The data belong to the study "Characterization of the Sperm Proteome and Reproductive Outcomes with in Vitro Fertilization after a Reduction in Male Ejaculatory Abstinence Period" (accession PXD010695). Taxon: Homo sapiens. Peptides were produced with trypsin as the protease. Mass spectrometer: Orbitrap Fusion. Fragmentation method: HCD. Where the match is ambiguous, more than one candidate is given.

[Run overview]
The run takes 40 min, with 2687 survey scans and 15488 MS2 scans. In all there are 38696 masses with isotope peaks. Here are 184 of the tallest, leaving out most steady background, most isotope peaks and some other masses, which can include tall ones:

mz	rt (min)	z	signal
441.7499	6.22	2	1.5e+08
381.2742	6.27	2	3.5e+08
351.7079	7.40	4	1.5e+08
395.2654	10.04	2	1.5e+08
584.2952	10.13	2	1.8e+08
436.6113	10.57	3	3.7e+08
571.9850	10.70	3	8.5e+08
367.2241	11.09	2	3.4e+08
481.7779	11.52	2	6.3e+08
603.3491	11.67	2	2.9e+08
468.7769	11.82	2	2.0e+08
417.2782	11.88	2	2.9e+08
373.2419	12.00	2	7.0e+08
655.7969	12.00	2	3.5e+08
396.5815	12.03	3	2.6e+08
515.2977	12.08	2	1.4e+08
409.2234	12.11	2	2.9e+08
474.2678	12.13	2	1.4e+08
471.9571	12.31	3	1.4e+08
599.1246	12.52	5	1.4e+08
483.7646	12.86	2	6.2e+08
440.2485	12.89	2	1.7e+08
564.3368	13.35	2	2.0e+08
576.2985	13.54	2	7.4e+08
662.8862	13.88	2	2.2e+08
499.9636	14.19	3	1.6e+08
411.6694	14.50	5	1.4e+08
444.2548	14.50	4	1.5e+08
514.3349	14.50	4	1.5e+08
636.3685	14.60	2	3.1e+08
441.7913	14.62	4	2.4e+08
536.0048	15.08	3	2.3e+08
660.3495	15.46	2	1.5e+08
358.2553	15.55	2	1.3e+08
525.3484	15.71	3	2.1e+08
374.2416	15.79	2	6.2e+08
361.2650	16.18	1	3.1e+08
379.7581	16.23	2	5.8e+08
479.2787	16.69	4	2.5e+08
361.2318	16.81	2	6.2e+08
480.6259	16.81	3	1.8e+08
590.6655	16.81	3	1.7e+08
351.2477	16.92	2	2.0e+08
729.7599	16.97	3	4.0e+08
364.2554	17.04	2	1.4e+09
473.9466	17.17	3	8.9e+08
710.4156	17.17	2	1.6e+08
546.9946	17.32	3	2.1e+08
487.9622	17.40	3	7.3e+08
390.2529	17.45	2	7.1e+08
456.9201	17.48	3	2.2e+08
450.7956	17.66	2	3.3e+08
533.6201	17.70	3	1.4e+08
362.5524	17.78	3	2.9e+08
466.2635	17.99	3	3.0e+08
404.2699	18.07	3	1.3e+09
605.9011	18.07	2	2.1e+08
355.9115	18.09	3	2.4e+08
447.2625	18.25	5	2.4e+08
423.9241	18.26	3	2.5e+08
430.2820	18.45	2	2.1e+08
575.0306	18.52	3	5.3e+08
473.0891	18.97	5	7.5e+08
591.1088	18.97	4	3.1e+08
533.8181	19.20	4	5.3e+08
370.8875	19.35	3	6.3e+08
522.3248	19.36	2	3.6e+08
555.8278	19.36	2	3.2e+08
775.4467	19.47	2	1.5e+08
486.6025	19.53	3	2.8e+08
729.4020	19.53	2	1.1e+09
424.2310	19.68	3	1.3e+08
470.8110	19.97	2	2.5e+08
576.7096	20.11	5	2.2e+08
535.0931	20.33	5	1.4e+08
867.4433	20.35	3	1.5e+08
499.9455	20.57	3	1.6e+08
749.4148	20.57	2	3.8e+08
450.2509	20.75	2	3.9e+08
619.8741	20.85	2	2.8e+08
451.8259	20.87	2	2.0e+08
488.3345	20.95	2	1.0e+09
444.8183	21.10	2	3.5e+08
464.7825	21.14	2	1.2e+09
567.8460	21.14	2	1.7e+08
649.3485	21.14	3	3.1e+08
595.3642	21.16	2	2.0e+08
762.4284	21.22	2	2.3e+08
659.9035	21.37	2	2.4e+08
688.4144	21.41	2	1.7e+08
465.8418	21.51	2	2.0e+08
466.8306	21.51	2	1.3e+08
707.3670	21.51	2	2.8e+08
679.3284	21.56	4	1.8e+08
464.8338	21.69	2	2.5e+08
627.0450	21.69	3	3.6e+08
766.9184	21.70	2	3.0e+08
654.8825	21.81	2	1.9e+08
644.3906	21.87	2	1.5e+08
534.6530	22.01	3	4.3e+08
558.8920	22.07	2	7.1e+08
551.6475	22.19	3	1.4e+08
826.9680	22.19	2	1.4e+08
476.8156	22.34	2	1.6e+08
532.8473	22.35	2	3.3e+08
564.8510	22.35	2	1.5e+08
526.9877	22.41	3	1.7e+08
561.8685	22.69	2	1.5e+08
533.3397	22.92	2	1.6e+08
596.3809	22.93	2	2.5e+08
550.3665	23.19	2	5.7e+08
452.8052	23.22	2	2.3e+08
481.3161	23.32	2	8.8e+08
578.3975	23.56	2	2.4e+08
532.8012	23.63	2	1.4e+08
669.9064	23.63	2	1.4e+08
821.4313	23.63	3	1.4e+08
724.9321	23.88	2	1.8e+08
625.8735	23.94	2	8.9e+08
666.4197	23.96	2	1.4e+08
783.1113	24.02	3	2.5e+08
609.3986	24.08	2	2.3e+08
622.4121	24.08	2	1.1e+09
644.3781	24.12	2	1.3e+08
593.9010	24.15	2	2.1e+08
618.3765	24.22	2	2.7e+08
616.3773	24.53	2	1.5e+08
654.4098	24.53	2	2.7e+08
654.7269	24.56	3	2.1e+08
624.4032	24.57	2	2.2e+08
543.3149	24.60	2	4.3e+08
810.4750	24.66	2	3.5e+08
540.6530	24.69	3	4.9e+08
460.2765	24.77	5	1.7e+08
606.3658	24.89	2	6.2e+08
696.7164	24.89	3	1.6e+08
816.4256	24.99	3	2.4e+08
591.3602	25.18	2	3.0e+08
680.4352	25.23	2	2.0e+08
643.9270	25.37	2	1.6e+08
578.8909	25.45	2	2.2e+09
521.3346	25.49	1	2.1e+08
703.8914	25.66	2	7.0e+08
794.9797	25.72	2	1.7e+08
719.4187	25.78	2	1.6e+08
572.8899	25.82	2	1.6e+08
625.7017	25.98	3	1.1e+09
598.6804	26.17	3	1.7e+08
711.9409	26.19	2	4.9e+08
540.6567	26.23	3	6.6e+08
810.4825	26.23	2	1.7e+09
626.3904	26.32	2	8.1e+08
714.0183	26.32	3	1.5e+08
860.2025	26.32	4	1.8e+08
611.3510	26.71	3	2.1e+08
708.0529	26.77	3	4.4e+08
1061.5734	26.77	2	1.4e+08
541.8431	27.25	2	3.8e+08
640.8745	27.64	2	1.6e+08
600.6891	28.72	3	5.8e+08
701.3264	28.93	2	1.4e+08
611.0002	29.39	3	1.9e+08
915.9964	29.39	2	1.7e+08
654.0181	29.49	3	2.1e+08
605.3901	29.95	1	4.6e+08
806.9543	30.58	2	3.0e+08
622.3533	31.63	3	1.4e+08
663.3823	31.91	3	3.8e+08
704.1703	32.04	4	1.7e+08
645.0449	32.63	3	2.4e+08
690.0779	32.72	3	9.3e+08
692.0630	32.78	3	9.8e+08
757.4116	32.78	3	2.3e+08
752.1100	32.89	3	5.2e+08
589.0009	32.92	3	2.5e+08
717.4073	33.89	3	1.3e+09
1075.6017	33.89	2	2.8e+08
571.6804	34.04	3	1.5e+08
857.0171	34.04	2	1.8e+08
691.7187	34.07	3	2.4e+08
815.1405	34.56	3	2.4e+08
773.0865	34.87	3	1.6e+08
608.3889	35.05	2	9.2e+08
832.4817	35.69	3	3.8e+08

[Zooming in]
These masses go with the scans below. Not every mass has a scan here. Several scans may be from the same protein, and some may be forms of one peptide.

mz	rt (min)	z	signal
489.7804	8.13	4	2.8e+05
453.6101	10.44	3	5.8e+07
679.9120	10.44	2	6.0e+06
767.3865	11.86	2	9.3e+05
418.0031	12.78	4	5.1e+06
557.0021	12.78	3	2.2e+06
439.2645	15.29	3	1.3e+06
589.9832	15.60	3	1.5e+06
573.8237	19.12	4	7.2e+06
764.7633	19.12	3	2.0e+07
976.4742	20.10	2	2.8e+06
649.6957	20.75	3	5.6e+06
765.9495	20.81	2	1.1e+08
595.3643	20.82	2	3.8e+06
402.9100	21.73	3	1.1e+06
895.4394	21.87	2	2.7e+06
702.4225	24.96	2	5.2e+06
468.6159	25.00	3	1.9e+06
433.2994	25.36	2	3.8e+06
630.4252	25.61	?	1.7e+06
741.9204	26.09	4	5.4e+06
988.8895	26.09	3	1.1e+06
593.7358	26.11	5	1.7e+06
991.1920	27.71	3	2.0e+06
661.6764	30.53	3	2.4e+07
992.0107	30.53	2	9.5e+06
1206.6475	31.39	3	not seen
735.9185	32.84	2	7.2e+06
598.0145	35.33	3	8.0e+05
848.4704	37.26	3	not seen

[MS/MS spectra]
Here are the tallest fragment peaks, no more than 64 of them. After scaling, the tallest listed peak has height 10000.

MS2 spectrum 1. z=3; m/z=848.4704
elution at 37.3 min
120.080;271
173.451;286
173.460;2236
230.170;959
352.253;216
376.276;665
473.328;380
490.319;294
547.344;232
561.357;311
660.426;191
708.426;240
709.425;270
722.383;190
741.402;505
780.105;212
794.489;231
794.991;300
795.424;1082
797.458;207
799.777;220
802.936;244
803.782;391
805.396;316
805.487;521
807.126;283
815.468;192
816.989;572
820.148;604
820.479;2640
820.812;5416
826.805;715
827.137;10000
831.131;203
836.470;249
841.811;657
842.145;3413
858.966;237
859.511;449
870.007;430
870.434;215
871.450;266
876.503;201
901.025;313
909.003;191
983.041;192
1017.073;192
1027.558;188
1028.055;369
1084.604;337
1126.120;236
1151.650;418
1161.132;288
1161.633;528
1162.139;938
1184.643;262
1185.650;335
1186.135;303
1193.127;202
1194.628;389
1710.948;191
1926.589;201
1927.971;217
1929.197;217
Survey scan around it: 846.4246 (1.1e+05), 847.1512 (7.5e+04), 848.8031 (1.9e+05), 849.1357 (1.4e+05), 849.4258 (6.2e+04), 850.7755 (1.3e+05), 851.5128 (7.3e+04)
Peptide call: (+229.16)-M(+15.99)LAEDELRDAVLLVFANK(+229.16) with a sodium ion in place of a proton (+21.982 Da); the site is not settled
Est. probability: 40%
Fragment assignments: 827.137: p-CH4SO+++, 230.170: intact tag, 376.276: y1+, 805.487: y12++, 741.402: b5-CH4SO+, 870.007: y13++, 805.396: b5+, 561.357: y3+, 490.319: y2+, 120.080: imm F, 708.426: y4+, 983.041: y15-H2O++

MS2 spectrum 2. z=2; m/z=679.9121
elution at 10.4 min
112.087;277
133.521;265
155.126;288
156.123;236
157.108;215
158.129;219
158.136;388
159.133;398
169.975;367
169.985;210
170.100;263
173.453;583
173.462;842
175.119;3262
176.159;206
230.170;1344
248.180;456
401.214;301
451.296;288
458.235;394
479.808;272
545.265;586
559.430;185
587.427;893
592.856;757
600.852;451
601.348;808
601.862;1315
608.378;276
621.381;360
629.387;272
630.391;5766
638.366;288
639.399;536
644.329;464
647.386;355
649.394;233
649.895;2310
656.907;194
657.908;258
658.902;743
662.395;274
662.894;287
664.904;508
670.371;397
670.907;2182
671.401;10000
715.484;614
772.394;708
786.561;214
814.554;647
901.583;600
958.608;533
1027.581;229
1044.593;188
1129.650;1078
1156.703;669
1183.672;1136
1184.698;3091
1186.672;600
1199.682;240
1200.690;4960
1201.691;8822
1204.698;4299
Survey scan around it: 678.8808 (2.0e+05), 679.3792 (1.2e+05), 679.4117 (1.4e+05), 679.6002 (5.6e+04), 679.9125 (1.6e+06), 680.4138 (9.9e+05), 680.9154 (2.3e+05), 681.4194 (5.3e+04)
Peptide call: (+229.16)-K(+229.16)QVSGPER
Est. probability: 99%
Fragment assignments: 671.401: p-NH3++, 175.119: y1+, 1184.698: b7+, 670.907: p-H2O++, 230.170: intact tag, 587.427: b1+, 592.856: b7++, 772.394: y7+, 1156.703: a7+, 814.554: b3+, 715.484: b2+, 901.583: b4+, 545.265: y5+, 958.608: b5+, 644.329: y6+, 458.235: y4+, 401.214: y3+, 451.296: b4++, 112.087: imm R-NH3, 479.808: b5++, 157.108: y1-H2O+, 786.561: a3+, 559.430: a1+

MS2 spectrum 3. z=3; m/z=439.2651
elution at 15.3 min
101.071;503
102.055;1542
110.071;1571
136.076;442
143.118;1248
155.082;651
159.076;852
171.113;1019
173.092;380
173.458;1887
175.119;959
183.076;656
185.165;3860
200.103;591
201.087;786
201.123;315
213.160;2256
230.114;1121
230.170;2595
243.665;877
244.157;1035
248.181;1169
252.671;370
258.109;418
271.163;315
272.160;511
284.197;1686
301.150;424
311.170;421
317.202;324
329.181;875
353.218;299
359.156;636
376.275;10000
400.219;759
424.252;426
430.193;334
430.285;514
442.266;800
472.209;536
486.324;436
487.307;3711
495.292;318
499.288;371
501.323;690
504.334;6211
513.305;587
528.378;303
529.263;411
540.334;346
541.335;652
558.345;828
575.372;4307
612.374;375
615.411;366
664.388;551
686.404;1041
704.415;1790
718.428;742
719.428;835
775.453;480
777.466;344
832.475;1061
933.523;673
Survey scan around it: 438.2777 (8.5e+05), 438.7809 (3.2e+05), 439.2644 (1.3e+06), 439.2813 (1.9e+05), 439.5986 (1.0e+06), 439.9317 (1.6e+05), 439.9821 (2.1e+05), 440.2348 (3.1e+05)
Peptide call: IVAVTGAEAQK(+229.16)
Est. probability: 99%
Fragment assignments: 376.275: y1+, 504.334: y2+, 575.372: y3+, 185.165: a2+, 487.307: y2-NH3+, 230.170: intact tag, 213.160: b2+, 704.415: y4+, 284.197: b3+, 102.055: imm E, 143.118: int. VA-CO, 230.114: int. TGA, 832.475: y6+, 686.404: y4-H2O+, 244.157: y2-NH3++, 171.113: int. VA, 329.181: int. AVTG, 159.076: int. TG, 558.345: y3-NH3+, 201.087: int. AE, 933.523: y7+, 183.076: int. AE-H2O, 541.335: b6+, 359.156: int. TGAE, 200.103: int. AQ, 272.160: int. AVT, 101.071: imm Q, 775.453: y5+, 486.324: y2-H2O+, 258.109: int. GAE, 173.092: int. AE-CO, 612.374: b7+, 252.671: y2++, 201.123: int. VT

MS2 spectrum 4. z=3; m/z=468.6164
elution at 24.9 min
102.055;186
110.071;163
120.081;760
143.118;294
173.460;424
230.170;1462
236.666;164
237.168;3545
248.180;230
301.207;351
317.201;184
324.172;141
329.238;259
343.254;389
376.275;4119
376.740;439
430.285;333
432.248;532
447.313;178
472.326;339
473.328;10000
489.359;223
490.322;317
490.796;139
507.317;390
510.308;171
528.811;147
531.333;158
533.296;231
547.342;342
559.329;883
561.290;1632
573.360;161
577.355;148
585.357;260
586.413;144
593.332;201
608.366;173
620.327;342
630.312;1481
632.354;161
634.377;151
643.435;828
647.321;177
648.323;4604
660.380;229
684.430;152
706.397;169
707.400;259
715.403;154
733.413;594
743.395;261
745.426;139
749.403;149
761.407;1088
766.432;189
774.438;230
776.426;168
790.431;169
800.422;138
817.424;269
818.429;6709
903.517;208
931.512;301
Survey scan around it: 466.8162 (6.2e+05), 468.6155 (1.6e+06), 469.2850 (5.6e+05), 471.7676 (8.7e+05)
Peptide call: (+229.16)-AMESIGLPK(+229.16)
Est. probability: 99%
Fragment assignments: 473.328: y2+, 818.429: b6+, 648.323: b4+, 376.275: y1+, 237.168: y2++, 561.290: b3+, 630.312: b4-H2O+, 230.170: intact tag, 761.407: b5+, 643.435: y4+, 733.413: a5+, 432.248: b2+, 301.207: b1+, 620.327: a4+, 931.512: b7+, 743.395: b5-H2O+, 533.296: a3+, 903.517: a7+, 102.055: imm E, 790.431: a6+, 586.413: y3+, 800.422: b6-H2O+

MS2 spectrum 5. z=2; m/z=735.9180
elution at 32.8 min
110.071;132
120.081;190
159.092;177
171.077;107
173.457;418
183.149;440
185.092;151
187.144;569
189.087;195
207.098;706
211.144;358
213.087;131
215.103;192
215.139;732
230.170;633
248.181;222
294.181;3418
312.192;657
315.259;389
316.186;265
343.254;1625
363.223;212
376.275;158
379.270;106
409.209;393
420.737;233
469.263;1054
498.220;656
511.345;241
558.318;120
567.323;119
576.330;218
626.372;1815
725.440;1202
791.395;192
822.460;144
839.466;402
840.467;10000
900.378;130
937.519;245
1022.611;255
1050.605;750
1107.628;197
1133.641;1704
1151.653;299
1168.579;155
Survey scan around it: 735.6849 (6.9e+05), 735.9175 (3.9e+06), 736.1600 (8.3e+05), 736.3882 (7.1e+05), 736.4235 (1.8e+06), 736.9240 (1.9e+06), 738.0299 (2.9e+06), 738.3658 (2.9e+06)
Peptide call: (+229.16)-IPADVDPLTITS
Est. probability: 99%
Fragment assignments: 840.467: b6+, 294.181: int. PLT-H2O, 626.372: b4+, 1133.641: b9-H2O+, 343.254: b1+, 725.440: b5+, 1050.605: b8+, 215.139: int. LT, 207.098: y2+, 312.192: int. PLT, 498.220: int. PADVD, 230.170: intact tag, 187.144: int. LT-CO, 183.149: int. PL-CO, 315.259: a1+, 211.144: int. PL, 1151.653: b9+, 316.186: int. TIT, 1022.611: a8+, 937.519: b7+, 511.345: b3+, 189.087: y2-H2O+, 215.103: int. DV, 185.092: int. DP-CO, 822.460: b6-H2O+, 213.087: int. DP

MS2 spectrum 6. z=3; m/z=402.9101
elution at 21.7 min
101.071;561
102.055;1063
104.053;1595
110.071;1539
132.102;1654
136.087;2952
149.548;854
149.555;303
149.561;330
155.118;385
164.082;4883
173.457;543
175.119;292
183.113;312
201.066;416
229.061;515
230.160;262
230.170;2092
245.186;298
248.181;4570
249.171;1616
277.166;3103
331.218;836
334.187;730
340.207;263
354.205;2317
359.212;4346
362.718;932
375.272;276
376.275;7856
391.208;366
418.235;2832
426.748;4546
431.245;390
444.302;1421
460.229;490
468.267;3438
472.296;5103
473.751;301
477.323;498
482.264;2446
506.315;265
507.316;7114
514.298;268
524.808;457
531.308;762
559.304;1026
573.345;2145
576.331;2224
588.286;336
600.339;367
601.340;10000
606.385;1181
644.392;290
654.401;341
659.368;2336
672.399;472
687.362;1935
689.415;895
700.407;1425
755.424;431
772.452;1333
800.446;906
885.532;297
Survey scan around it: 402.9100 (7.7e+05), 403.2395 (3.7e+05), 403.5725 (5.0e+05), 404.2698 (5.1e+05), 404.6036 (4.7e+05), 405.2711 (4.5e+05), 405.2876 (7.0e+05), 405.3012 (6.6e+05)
Peptide call: not identified

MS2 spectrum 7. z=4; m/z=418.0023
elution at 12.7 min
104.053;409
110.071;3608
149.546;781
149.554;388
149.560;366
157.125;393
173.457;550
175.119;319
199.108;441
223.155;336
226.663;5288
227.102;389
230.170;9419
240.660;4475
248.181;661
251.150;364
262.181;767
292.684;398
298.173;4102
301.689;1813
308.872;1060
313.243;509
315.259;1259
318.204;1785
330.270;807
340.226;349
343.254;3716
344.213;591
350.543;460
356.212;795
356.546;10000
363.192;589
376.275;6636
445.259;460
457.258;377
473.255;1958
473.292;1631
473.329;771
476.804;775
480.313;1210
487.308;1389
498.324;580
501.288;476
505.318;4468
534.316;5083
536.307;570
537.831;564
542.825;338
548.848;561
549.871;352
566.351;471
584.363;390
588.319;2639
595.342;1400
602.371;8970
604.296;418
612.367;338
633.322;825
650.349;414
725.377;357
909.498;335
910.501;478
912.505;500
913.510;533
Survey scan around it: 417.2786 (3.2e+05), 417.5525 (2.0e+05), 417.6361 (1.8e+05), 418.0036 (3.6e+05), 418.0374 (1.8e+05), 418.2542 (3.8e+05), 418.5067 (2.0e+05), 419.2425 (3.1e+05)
Peptide call: (+229.16)-LHDK(+229.16)DPEK(+229.16)
Est. probability: 99%
Fragment assignments: 356.546: b5+++, 230.170: intact tag, 602.371: y3+, 376.275: y1+, 534.316: b5++, 240.660: b2++, 505.318: y2+, 298.173: b3++, 343.254: b1+, 110.071: imm H, 588.319: int. DK(+229.16)D, 301.689: y3++, 318.204: b4+++, 473.292: int. DK(+229.16), 595.342: b3+, 487.308: y2-H2O+, 315.259: a1+, 480.313: b2+, 476.804: b4++, 537.831: y5++, 199.108: int. PE-CO, 292.684: y3-H2O++, 584.363: y3-H2O+, 227.102: int. PE, 725.377: int. HDK(+229.16)D

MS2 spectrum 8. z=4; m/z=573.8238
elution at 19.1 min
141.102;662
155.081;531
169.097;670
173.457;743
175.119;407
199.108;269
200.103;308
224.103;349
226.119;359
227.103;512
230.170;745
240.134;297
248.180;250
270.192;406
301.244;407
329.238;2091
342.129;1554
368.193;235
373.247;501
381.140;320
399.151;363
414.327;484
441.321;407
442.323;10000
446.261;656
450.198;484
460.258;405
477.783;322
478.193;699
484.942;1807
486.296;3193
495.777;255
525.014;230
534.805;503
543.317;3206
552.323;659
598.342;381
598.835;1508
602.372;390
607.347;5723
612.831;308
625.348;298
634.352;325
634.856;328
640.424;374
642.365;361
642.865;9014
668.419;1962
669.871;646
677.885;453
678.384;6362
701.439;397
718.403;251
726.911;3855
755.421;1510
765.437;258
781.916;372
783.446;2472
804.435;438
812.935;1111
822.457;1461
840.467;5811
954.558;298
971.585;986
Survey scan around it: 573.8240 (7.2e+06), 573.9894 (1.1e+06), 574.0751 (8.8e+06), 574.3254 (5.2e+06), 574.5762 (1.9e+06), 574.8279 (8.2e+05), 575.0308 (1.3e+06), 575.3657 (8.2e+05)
Peptide call: (+229.16)-VIPEDGPAAQNPENVK(+229.16)R
Est. probability: 99%
Fragment assignments: 442.323: b2+, 642.865: y9++, 678.384: y10++, 840.467: b6+, 607.347: y8++, 726.911: y11++, 543.317: y7++, 486.296: y6++, 783.446: b5+, 329.238: b1+, 668.419: b4+, 484.942: y11+++, 342.129: int. PED, 755.421: y12++, 598.835: y8-NH3++, 822.457: b6-H2O+, 812.935: y13++, 971.585: y6+, 230.170: intact tag, 169.097: int. PA, 141.102: int. PA-CO, 669.871: y10-NH3++, 155.081: int. GP, 227.103: int. PE, 534.805: y7-NH3++, 373.247: y4++, 414.327: a2+, 175.119: y1+, 301.244: a1+, 598.342: y8-H2O++, 640.424: a4+, 399.151: int. PEDG, 226.119: int. GPA, 634.856: y9-NH3++ 13C, 634.352: y9-NH3++, 477.783: y6-NH3++, 200.103: int. AQ, 954.558: y6-NH3+, 240.134: int. PAA, 199.108: int. PE-CO, 765.437: b5-H2O+, 718.403: y11-NH3++, 368.193: int. PAAQ

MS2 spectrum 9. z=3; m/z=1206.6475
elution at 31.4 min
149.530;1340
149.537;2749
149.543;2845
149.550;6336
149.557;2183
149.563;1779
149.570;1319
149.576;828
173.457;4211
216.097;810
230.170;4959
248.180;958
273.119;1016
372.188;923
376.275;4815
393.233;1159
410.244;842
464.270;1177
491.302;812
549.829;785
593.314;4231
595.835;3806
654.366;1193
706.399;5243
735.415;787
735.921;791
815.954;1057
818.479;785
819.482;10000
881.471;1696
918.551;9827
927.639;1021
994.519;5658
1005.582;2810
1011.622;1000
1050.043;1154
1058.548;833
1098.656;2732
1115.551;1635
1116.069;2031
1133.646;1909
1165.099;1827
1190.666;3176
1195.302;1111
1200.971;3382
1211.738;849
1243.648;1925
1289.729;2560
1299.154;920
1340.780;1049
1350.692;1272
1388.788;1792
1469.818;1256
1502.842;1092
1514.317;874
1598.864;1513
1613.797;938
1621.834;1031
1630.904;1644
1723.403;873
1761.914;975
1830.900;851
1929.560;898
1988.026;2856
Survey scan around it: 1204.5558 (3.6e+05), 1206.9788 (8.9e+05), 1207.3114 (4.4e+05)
Peptide call: (+229.16)-YAELLVSQGVVNQPEYEEEISK(+229.16)YDK(+229.16)
Est. probability: 99%
Fragment assignments: 819.482: b5+, 918.551: b6+, 994.519: y12++, 706.399: b4+, 230.170: intact tag, 376.275: y1+, 593.314: b3+, 1200.971: p-NH3+++, 1190.666: b9+, 1988.026: y12+, 1005.582: b7+, 1098.656: y5+, 1289.729: b10+, 1133.646: b8+, 1165.099: y15++, 1388.788: b11+, 881.471: y10++, 1630.904: b13+, 1598.864: y9+, 1350.692: y19++, 1469.818: y8+, 654.366: y3+, 464.270: b2+, 393.233: b1+, 1050.043: y13-NH3++, 1502.842: b12+, 1340.780: y7+, 1621.834: b24++, 273.119: int. SQG, 1011.622: y4+, 1761.914: y10+, 372.188: int. VSQG, 1211.738: y6+, 1058.548: y13++, 491.302: y2+, 216.097: int. SQ, 735.921: y8++ 13C, 735.415: y8++, 549.829: y5++

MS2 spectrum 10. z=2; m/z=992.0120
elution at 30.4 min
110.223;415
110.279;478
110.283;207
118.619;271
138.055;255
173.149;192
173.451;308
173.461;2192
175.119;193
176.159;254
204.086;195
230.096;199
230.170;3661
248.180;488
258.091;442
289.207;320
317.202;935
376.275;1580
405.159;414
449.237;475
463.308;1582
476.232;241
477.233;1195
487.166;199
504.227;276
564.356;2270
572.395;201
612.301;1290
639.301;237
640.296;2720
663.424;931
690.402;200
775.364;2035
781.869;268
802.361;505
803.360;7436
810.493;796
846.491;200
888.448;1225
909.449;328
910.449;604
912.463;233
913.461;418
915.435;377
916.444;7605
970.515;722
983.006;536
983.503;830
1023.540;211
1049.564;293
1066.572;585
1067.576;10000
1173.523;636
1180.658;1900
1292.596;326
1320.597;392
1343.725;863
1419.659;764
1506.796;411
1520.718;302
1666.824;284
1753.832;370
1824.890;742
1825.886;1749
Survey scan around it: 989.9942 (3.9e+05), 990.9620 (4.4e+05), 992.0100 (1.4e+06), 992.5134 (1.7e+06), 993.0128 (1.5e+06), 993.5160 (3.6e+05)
Peptide call: (+229.16)-SC(+57.02)YYLPC(+57.02)FVTSK(+229.16)
Est. probability: 99%
Fragment assignments: 1067.576: y7+, 916.444: b5+, 803.360: b4+, 230.170: intact tag, 640.296: b3+, 564.356: y3+, 775.364: a4+, 1180.658: y8+, 463.308: y2+, 376.275: y1+, 612.301: a3+, 888.448: a5+, 477.233: b2+, 317.202: b1+, 663.424: y4+, 1343.725: y9+, 983.503: p-NH3++, 810.493: y5+, 1419.659: b9+, 970.515: y6+, 1173.523: b7+, 983.006: p-H2O++, 449.237: a2+, 258.091: int. PC(+57.02), 405.159: int. PC(+57.02)F, 1506.796: y10+, 1320.597: b8+, 1292.596: a8+, 289.207: a1+, 1520.718: b10+, 1049.564: y7-H2O+, 1666.824: y11+, 504.227: int. PC(+57.02)FV, 230.096: int. PC(+57.02)-CO, 487.166: int. C(+57.02)YY

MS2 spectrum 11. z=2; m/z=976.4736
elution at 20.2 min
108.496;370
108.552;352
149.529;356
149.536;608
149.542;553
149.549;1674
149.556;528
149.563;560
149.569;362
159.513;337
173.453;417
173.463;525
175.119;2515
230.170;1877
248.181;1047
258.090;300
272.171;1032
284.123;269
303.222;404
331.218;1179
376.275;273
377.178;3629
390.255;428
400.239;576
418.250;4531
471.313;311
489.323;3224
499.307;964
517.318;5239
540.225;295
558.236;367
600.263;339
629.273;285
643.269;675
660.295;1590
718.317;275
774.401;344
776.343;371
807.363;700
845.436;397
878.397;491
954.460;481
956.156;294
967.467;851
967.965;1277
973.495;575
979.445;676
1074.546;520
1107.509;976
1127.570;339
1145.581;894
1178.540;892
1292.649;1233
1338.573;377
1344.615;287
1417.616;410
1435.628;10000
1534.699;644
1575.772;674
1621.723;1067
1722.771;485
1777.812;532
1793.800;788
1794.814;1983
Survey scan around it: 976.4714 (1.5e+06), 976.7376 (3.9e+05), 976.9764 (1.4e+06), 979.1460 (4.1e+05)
Peptide call: (+229.16)-TSVPC(+57.02)AGATAFPADSDR
Est. probability: 99%
Fragment assignments: 1435.628: y14+, 517.318: b3+, 418.250: b2+, 377.178: y3+, 489.323: a3+, 175.119: y1+, 230.170: intact tag, 660.295: y6+, 967.965: p-NH3++, 1292.649: b11+, 331.218: b1+, 1621.723: y16+, 1107.509: y11+, 499.307: b3-H2O+, 1145.581: b10+, 1178.540: y12+, 967.467: p-H2O++, 807.363: y7+, 979.445: y9+, 643.269: y6-NH3+, 1575.772: b14+, 1534.699: y15+, 400.239: b2-H2O+, 973.495: b8+, 1777.812: b16+, 1074.546: b9+, 878.397: y8+, 390.255: a2+, 1417.616: y14-H2O+, 303.222: a1+, 845.436: b6+, 1338.573: y13+, 558.236: int. PC(+57.02)AGAT, 774.401: b5+, 1127.570: b10-H2O+, 258.090: int. PC(+57.02), 718.317: y14++, 284.123: int. PAD

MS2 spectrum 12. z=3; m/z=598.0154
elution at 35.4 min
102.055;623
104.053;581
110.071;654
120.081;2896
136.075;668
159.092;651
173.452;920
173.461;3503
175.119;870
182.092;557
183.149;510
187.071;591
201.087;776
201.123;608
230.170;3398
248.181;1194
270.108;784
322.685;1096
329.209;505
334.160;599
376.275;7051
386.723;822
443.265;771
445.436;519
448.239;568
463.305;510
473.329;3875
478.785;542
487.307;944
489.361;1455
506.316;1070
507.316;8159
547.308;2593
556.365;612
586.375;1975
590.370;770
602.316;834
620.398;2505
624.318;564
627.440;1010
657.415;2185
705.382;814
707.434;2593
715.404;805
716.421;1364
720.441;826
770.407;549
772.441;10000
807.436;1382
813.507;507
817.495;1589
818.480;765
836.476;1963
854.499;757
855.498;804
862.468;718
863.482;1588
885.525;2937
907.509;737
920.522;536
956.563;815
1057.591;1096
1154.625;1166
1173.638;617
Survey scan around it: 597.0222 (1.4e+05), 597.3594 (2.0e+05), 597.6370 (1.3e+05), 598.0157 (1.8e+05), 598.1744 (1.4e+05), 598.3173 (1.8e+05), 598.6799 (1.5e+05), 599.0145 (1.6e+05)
Peptide call: (+229.16)-GLSVADLAESIMK(+229.16)
Est. probability: 99%
Fragment assignments: 772.441: b6+, 507.316: y2+, 376.275: y1+, 230.170: intact tag, 885.525: b7+, 707.434: y4+, 620.398: y3+, 657.415: b5+, 586.375: b4+, 836.476: y5+, 1154.625: b10-H2O+, 487.307: b3+, 956.563: b8+, 201.087: int. AE, 907.509: y6+, 102.055: imm E, 201.123: int. LS, 187.071: int. AD, 104.053: imm M

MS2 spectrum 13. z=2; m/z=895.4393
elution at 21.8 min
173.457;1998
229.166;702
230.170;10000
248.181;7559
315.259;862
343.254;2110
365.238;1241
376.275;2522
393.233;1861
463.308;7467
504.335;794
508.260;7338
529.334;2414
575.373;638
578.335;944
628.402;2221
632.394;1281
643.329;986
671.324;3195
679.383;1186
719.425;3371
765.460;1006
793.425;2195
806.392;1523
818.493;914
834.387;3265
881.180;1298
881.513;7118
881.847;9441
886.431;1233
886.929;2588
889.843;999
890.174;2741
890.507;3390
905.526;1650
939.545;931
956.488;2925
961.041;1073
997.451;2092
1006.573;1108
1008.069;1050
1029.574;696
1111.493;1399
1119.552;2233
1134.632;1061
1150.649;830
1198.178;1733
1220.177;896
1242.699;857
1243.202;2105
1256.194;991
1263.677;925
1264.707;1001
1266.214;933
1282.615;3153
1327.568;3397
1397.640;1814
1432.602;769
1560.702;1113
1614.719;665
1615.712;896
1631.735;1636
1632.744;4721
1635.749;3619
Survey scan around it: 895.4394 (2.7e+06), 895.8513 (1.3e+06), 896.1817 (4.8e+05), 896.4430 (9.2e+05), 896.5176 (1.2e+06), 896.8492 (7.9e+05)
Peptide call: (+229.16)-YDYYYNTDSK(+229.16)
Est. probability: 99%
Fragment assignments: 230.170: intact tag, 463.308: y2+, 508.260: b2+, 1327.568: b8+, 834.387: b4+, 671.324: b3+, 1282.615: y8+, 956.488: y6+, 886.929: p-NH3++, 376.275: y1+, 1119.552: y7+, 793.425: y5+, 997.451: b5+, 393.233: b1+, 1397.640: y9+, 806.392: a4+, 1111.493: b6+, 365.238: a1+, 886.431: p-H2O++, 679.383: y4+, 643.329: a3+, 578.335: y3+

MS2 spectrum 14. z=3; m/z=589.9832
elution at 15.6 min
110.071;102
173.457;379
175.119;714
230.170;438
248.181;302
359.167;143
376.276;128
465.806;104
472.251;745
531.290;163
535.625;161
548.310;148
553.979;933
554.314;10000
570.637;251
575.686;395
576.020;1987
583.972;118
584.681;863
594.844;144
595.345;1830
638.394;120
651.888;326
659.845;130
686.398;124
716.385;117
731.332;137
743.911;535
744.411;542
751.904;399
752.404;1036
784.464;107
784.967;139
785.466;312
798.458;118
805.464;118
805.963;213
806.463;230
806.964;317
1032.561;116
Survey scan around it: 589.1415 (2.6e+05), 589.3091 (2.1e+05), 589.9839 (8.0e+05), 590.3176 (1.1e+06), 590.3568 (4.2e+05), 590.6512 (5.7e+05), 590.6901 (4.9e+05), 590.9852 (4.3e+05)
Peptide call: unassigned

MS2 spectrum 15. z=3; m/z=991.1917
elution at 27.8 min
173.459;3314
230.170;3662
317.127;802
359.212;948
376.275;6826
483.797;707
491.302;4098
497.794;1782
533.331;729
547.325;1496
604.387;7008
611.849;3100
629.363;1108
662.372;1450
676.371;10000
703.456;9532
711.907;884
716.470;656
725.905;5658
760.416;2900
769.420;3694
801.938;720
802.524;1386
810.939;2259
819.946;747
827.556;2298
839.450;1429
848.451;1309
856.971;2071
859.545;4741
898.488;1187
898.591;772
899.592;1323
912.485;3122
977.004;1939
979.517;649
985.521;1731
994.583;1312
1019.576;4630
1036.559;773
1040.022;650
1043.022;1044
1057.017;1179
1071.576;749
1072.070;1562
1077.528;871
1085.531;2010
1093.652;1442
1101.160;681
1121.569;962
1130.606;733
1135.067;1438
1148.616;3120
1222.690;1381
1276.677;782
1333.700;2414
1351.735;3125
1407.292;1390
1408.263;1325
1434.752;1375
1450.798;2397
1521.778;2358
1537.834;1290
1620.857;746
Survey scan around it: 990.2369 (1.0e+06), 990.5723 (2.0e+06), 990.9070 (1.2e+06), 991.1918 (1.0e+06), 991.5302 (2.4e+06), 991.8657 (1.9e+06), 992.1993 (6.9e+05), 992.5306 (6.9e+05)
Peptide call: (+229.16)-EK(+229.16)MFVEEVSTGQEC(+57.02)GVVLDK(+229.16)
Est. probability: 90%
Fragment assignments: 676.371: b7++, 703.456: y4+, 604.387: y3+, 376.275: y1+, 725.905: b8++, 859.545: y6+, 1019.576: y7+, 491.302: y2+, 769.420: b9++, 230.170: intact tag, 1351.735: b7+, 912.485: b12++, 1148.616: y8+, 611.849: b6++, 760.416: b9-H2O++, 1333.700: y10+, 1450.798: b8+, 1521.778: y12+, 1085.531: b15++, 977.004: b13++, 497.794: b4++, 985.521: p-NH3+++, 547.325: b5++, 1093.652: b5+, 1135.067: b16++, 839.450: b11-H2O++, 802.524: y5+, 1222.690: b6+, 1434.752: y11+, 994.583: b4+, 848.451: b11++, 1537.834: b9+, 1057.017: b14++, 359.212: b1+, 317.127: int. C(+57.02)GV, 1276.677: y9+, 819.946: b10++, 1620.857: y13+, 1130.606: y8-H2O+, 716.470: b2+

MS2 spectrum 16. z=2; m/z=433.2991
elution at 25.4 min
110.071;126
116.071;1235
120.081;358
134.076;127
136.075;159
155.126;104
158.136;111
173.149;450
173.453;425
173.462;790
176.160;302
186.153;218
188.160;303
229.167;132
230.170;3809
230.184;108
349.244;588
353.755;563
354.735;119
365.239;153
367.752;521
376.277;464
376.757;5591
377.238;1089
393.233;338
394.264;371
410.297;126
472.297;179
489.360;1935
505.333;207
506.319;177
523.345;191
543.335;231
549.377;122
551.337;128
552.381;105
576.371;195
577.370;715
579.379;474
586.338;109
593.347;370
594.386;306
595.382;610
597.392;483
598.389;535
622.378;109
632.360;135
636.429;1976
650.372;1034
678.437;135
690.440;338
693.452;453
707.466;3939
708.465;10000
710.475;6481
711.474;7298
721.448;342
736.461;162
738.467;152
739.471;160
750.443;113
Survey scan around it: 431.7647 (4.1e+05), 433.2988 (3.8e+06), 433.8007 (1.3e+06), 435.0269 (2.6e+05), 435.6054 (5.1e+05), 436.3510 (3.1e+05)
Peptide call: unknown

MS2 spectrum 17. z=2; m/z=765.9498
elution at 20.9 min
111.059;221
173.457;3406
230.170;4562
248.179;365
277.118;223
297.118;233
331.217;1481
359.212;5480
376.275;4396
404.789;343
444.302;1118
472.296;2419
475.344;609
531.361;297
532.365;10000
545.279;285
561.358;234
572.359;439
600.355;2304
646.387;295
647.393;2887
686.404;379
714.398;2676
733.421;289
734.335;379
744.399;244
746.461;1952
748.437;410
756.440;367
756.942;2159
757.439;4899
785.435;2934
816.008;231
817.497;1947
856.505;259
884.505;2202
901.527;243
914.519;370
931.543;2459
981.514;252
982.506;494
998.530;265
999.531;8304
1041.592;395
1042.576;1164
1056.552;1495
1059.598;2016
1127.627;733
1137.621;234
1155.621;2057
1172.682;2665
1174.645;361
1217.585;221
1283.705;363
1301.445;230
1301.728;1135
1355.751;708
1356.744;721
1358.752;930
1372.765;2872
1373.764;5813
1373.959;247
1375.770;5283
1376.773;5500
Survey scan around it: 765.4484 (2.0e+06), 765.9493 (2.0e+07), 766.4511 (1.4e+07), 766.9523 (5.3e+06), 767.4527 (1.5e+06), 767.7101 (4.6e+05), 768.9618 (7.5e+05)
Peptide call: (+229.16)-EGQAVAVPSSK(+229.16)
Est. probability: 95%
Fragment assignments: 359.212: b1+, 757.439: p-NH3++, 230.170: intact tag, 376.275: y1+, 785.435: b6+, 647.393: y4+, 714.398: b5+, 1172.682: y10+, 884.505: b7+, 756.942: p-H2O++, 1155.621: b10+, 746.461: y5+, 817.497: y6+, 331.217: a1+, 1127.627: a10+, 686.404: a5+, 856.505: a7+

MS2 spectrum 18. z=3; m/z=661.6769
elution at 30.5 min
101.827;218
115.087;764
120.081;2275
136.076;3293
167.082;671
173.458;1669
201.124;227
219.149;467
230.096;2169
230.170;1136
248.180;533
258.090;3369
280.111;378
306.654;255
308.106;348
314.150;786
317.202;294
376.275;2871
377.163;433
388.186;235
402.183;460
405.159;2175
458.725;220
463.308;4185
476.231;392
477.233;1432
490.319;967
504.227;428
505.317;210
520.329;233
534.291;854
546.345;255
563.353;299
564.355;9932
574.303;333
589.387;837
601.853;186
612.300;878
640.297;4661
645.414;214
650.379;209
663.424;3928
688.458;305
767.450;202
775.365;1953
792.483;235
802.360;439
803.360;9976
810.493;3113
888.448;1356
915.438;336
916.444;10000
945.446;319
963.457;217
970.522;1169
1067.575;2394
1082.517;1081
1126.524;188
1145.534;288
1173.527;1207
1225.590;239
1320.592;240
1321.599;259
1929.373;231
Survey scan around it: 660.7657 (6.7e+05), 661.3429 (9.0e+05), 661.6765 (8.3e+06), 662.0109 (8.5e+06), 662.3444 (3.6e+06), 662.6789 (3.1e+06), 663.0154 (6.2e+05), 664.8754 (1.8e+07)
Same neutral mass as scan 10, in a different charge state and at about the same time. Recurring here: that scan's b8+, y1+, y2+, y3+, y4+, y5+, y6+ and y7+.
Peptide call: (+229.16)-SC(+57.02)YYLPC(+57.02)FVTSK(+229.16)
Est. probability: 99%
Fragment assignments: 916.444: b5+, 803.360: b4+, 564.355: y3+, 640.297: b3+, 463.308: y2+, 663.424: y4+, 258.090: int. PC(+57.02), 136.076: imm Y, 810.493: y5+, 376.275: y1+, 1067.575: y7+, 120.081: imm F, 405.159: int. PC(+57.02)F, 230.096: int. PC(+57.02)-CO, 775.365: a4+, 477.233: b2+, 888.448: a5+, 1173.527: b7+, 970.522: y6+, 230.170: intact tag, 612.300: a3+, 534.291: y7++, 504.227: int. PC(+57.02)FV, 280.111: int. C(+57.02)F-CO, 308.106: int. C(+57.02)F, 317.202: b1+, 1145.534: a7+, 1321.599: b8+ 13C, 546.345: y3-H2O+, 1320.592: b8+, 792.483: y5-H2O+, 201.124: int. VT, 645.414: y4-H2O+

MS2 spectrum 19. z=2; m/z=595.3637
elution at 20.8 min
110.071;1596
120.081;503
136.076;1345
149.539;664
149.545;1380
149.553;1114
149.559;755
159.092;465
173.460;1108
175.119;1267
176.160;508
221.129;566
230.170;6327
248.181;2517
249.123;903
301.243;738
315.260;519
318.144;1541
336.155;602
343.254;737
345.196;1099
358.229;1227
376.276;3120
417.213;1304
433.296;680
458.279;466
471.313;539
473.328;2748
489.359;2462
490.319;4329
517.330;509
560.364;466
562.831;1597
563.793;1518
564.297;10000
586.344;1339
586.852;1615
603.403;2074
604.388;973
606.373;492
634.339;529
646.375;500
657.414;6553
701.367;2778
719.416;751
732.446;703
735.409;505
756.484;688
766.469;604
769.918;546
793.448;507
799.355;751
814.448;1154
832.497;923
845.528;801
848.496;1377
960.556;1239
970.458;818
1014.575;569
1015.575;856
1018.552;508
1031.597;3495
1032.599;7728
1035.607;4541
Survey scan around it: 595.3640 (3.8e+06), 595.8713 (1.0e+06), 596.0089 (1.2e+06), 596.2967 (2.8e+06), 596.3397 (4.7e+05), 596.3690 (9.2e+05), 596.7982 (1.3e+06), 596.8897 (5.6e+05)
Peptide call: (+229.16)-DLEGIGK(+229.16)
Est. probability: 55%
Fragment assignments: 230.170: intact tag, 376.276: y1+, 603.403: y4+, 586.852: p-NH3++, 814.448: b6+, 345.196: b1+, 845.528: y6+, 732.446: y5+, 433.296: y2+, 458.279: b2+

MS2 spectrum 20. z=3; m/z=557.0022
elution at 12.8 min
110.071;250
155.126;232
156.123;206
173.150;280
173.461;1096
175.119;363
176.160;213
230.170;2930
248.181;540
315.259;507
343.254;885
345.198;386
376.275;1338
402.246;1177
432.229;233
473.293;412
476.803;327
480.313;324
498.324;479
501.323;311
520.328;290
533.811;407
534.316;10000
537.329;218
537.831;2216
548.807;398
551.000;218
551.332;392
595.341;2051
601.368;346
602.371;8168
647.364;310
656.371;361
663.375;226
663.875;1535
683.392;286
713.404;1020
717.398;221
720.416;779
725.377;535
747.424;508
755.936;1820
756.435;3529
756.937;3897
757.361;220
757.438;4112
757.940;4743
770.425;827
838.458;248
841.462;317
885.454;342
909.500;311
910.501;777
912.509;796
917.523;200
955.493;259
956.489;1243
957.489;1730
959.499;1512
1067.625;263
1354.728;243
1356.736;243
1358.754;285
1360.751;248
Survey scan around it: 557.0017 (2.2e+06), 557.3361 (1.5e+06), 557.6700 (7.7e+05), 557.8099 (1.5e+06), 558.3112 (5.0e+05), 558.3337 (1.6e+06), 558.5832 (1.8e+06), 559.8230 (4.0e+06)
Same neutral mass as scan 7, in a different charge state and at about the same time. The peaks in common include scan 7's b1+, b2+, b3+, b4++, b5++, y1+, y3+ and y5++.
Peptide call: (+229.16)-LHDK(+229.16)DPEK(+229.16)
Est. probability: 99%
Fragment assignments: 534.316: b5++, 602.371: y3+, 230.170: intact tag, 537.831: y5++, 595.341: b3+, 663.875: y7++, 376.275: y1+, 343.254: b1+, 725.377: int. HDK(+229.16)D, 315.259: a1+, 473.293: int. DK(+229.16), 551.332: p-H2O+++ 13C, 476.803: b4++, 480.313: b2+, 647.364: b7++, 1067.625: b5+, 110.071: imm H, 717.398: y4+, 551.000: p-H2O+++

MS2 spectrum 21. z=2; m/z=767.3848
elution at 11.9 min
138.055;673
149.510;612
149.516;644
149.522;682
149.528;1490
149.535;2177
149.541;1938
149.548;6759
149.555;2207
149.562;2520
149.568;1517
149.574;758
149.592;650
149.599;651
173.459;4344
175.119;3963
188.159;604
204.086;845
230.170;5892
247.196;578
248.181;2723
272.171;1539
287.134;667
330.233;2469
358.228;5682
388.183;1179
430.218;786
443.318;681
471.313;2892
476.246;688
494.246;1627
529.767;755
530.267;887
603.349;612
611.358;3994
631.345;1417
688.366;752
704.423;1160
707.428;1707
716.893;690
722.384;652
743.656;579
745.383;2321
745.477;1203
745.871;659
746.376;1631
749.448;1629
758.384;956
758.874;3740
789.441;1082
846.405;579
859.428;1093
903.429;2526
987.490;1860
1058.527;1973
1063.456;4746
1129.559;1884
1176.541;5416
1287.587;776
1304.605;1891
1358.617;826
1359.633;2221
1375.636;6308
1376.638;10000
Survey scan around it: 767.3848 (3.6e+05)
Peptide call: (+229.16)-QLC(+57.02)GGNQAATER
Est. probability: 99%
Fragment assignments: 230.170: intact tag, 358.228: b1+, 1176.541: y11+, 1063.456: y10+, 175.119: y1+, 758.874: p-NH3++, 471.313: b2+, 903.429: y9+, 330.233: a1+, 745.383: b5+, 1058.527: b8+, 1129.559: b9+, 987.490: b7+, 631.345: b3+, 388.183: y3-NH3+, 859.428: b6+, 758.384: p-H2O++, 688.366: b4+, 476.246: y4+, 443.318: a2+, 287.134: y2-NH3+, 603.349: a3+, 846.405: y8+

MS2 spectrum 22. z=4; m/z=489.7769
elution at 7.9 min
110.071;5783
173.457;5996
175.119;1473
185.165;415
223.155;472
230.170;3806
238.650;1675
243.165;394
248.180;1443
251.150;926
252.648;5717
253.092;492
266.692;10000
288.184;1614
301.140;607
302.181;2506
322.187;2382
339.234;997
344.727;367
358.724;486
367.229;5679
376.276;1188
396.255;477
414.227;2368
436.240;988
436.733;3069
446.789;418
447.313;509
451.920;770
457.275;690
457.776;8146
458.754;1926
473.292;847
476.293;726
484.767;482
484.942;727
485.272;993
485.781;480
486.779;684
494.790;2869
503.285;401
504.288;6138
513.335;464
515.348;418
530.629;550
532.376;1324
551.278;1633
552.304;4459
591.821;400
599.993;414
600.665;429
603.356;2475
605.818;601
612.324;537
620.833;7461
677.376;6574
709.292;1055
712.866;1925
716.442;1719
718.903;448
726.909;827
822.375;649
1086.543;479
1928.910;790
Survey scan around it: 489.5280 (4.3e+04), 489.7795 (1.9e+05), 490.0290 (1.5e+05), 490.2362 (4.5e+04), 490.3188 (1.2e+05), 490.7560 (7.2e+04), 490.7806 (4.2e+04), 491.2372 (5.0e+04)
Peptide call: (+229.16)-HHVLHDQNVDK(+229.16)R
Est. probability: 99%
Fragment assignments: 266.692: y2++, 620.833: y8++, 677.376: y9++, 504.288: b2+, 110.071: imm H, 252.648: b2++, 367.229: b1+, 552.304: y7++, 230.170: intact tag, 494.790: y6++, 302.181: b3++, 603.356: b3+, 414.227: y8+++, 712.866: b10++, 716.442: b4+, 175.119: y1+, 532.376: y2+, 339.234: a1+, 485.272: p-H2O++++, 251.150: int. LH, 473.292: int. DK(+229.16), 726.909: y10++, 451.920: y9+++, 484.942: y10+++, 476.293: a2+, 605.818: b8++, 530.629: y11+++, 612.324: y8-NH3++, 253.092: int. HD, 358.724: b4++, 484.767: b6++, 485.781: y6-H2O++, 223.155: int. LH-CO, 515.348: y2-NH3+

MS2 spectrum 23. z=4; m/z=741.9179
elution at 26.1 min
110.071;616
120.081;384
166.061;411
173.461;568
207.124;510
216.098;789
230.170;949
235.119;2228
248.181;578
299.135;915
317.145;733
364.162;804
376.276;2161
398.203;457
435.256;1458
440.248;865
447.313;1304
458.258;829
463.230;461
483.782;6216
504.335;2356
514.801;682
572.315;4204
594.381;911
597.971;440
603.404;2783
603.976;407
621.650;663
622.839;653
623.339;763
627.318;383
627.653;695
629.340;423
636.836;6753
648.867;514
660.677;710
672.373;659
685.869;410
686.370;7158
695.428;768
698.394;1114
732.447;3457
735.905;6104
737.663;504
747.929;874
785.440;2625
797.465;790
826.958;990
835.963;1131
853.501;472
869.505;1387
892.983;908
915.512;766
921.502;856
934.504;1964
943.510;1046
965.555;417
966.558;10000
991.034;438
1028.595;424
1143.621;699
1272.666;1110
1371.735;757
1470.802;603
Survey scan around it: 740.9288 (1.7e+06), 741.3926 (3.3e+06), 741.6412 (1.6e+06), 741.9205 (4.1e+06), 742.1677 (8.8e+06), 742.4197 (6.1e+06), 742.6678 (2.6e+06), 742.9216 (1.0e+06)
Peptide call: (+229.16)-RIEESAIDEVVVTNTIPHEVQK(+229.16)
Est. probability: 99%
Fragment assignments: 966.558: y6+, 686.370: b10++, 636.836: b9++, 483.782: y6++, 735.905: b11++, 572.315: b8++, 732.447: y4+, 603.404: y3+, 785.440: b12++, 504.335: y2+, 235.119: int. PH, 376.276: y1+, 934.504: b15-H2O++, 435.256: y5++, 869.505: y5+, 835.963: b13++, 698.394: y10++, 1272.666: b9+, 943.510: b15++, 826.958: b13-H2O++, 230.170: intact tag, 299.135: int. TNT-H2O, 892.983: b14++, 747.929: y11++, 458.258: b6++, 364.162: int. PHE, 797.465: y12++, 216.098: int. TN, 915.512: b6+, 1371.735: b10+, 317.145: int. TNT, 1143.621: b8+, 514.801: b7++, 110.071: imm H, 1470.802: b11+, 207.124: int. PH-CO, 737.663: p-NH3++++, 463.230: int. PHEV, 1028.595: b7+

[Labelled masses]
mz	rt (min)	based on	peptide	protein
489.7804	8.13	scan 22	(+229.16)-HHVLHDQNVDK(+229.16)R	OGDH
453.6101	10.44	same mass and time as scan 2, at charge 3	(+229.16)-K(+229.16)QVSGPER	CRYAB
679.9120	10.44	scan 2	(+229.16)-K(+229.16)QVSGPER	CRYAB
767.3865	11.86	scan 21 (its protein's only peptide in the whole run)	(+229.16)-QLC(+57.02)GGNQAATER	RANBP10 (rests on one peptide)
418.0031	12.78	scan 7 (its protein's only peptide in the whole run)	(+229.16)-LHDK(+229.16)DPEK(+229.16)	DHRS11 (rests on one peptide)
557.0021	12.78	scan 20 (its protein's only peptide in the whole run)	(+229.16)-LHDK(+229.16)DPEK(+229.16)	DHRS11 (rests on one peptide)
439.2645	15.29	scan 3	IVAVTGAEAQK(+229.16)	AARS1
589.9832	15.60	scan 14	unknown	-
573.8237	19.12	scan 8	(+229.16)-VIPEDGPAAQNPENVK(+229.16)R	OGDH
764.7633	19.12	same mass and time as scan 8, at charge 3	(+229.16)-VIPEDGPAAQNPENVK(+229.16)R	OGDH
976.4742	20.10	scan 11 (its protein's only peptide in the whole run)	(+229.16)-TSVPC(+57.02)AGATAFPADSDR	ATG4B (rests on one peptide)
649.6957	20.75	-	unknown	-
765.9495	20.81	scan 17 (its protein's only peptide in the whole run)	(+229.16)-EGQAVAVPSSK(+229.16)	BNC2 (rests on one peptide)
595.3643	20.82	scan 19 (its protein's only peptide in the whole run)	(+229.16)-DLEGIGK(+229.16) (uncertain)	DST, if the peptide is right (rests on one peptide)
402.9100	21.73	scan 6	unknown	-
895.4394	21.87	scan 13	(+229.16)-YDYYYNTDSK(+229.16)	IQGAP2
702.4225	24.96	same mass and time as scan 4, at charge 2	(+229.16)-AMESIGLPK(+229.16)	IQGAP2
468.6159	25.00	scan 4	(+229.16)-AMESIGLPK(+229.16)	IQGAP2
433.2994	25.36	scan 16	unknown	-
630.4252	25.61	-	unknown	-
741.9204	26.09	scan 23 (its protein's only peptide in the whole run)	(+229.16)-RIEESAIDEVVVTNTIPHEVQK(+229.16)	PRPSAP2 (rests on one peptide)
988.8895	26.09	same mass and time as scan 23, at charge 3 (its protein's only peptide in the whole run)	(+229.16)-RIEESAIDEVVVTNTIPHEVQK(+229.16)	PRPSAP2 (rests on one peptide)
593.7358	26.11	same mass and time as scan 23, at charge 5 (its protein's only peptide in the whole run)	(+229.16)-RIEESAIDEVVVTNTIPHEVQK(+229.16)	PRPSAP2 (rests on one peptide)
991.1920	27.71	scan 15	(+229.16)-EK(+229.16)MFVEEVSTGQEC(+57.02)GVVLDK(+229.16)	AARS1
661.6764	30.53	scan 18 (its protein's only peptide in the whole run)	(+229.16)-SC(+57.02)YYLPC(+57.02)FVTSK(+229.16)	TIMP3 (rests on one peptide)
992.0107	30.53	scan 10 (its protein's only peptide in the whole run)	(+229.16)-SC(+57.02)YYLPC(+57.02)FVTSK(+229.16)	TIMP3 (rests on one peptide)
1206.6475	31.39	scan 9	(+229.16)-YAELLVSQGVVNQPEYEEEISK(+229.16)YDK(+229.16)	OGDH
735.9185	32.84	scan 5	(+229.16)-IPADVDPLTITS	CRYAB
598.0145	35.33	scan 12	(+229.16)-GLSVADLAESIMK(+229.16)	LDHA
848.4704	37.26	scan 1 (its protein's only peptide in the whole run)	(+229.16)-M(+15.99)LAEDELRDAVLLVFANK(+229.16), carrying a sodium ion in place of a proton (+21.982 Da) at an undetermined site (only a guess)	ARF1 (or a close relative), if the peptide is right (rests on one peptide)

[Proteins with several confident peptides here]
- Scans 2 and 5: 2 peptides of Alpha-crystallin B chain (CRYAB, P02511). These scans cover residues 124-135 and 150-157 of its 175 residues.
- Scans 3 and 15: 2 peptides of Alanine--tRNA ligase, cytoplasmic (AARS1, P49588). These scans cover residues 512-531 and 752-762 of its 968 residues.
- Scans 4 and 13: 2 peptides of Ras GTPase-activating-like protein IQGAP2 (IQGAP2, Q13576). These scans cover residues 119-127 and 609-618 of its 1575 residues.
- Scans 8, 9 and 22: 3 peptides of 2-oxoglutarate dehydrogenase complex component E1 (OGDH, Q02218). These scans cover residues 540-564, 687-698 and 884-900 of its 1023 residues.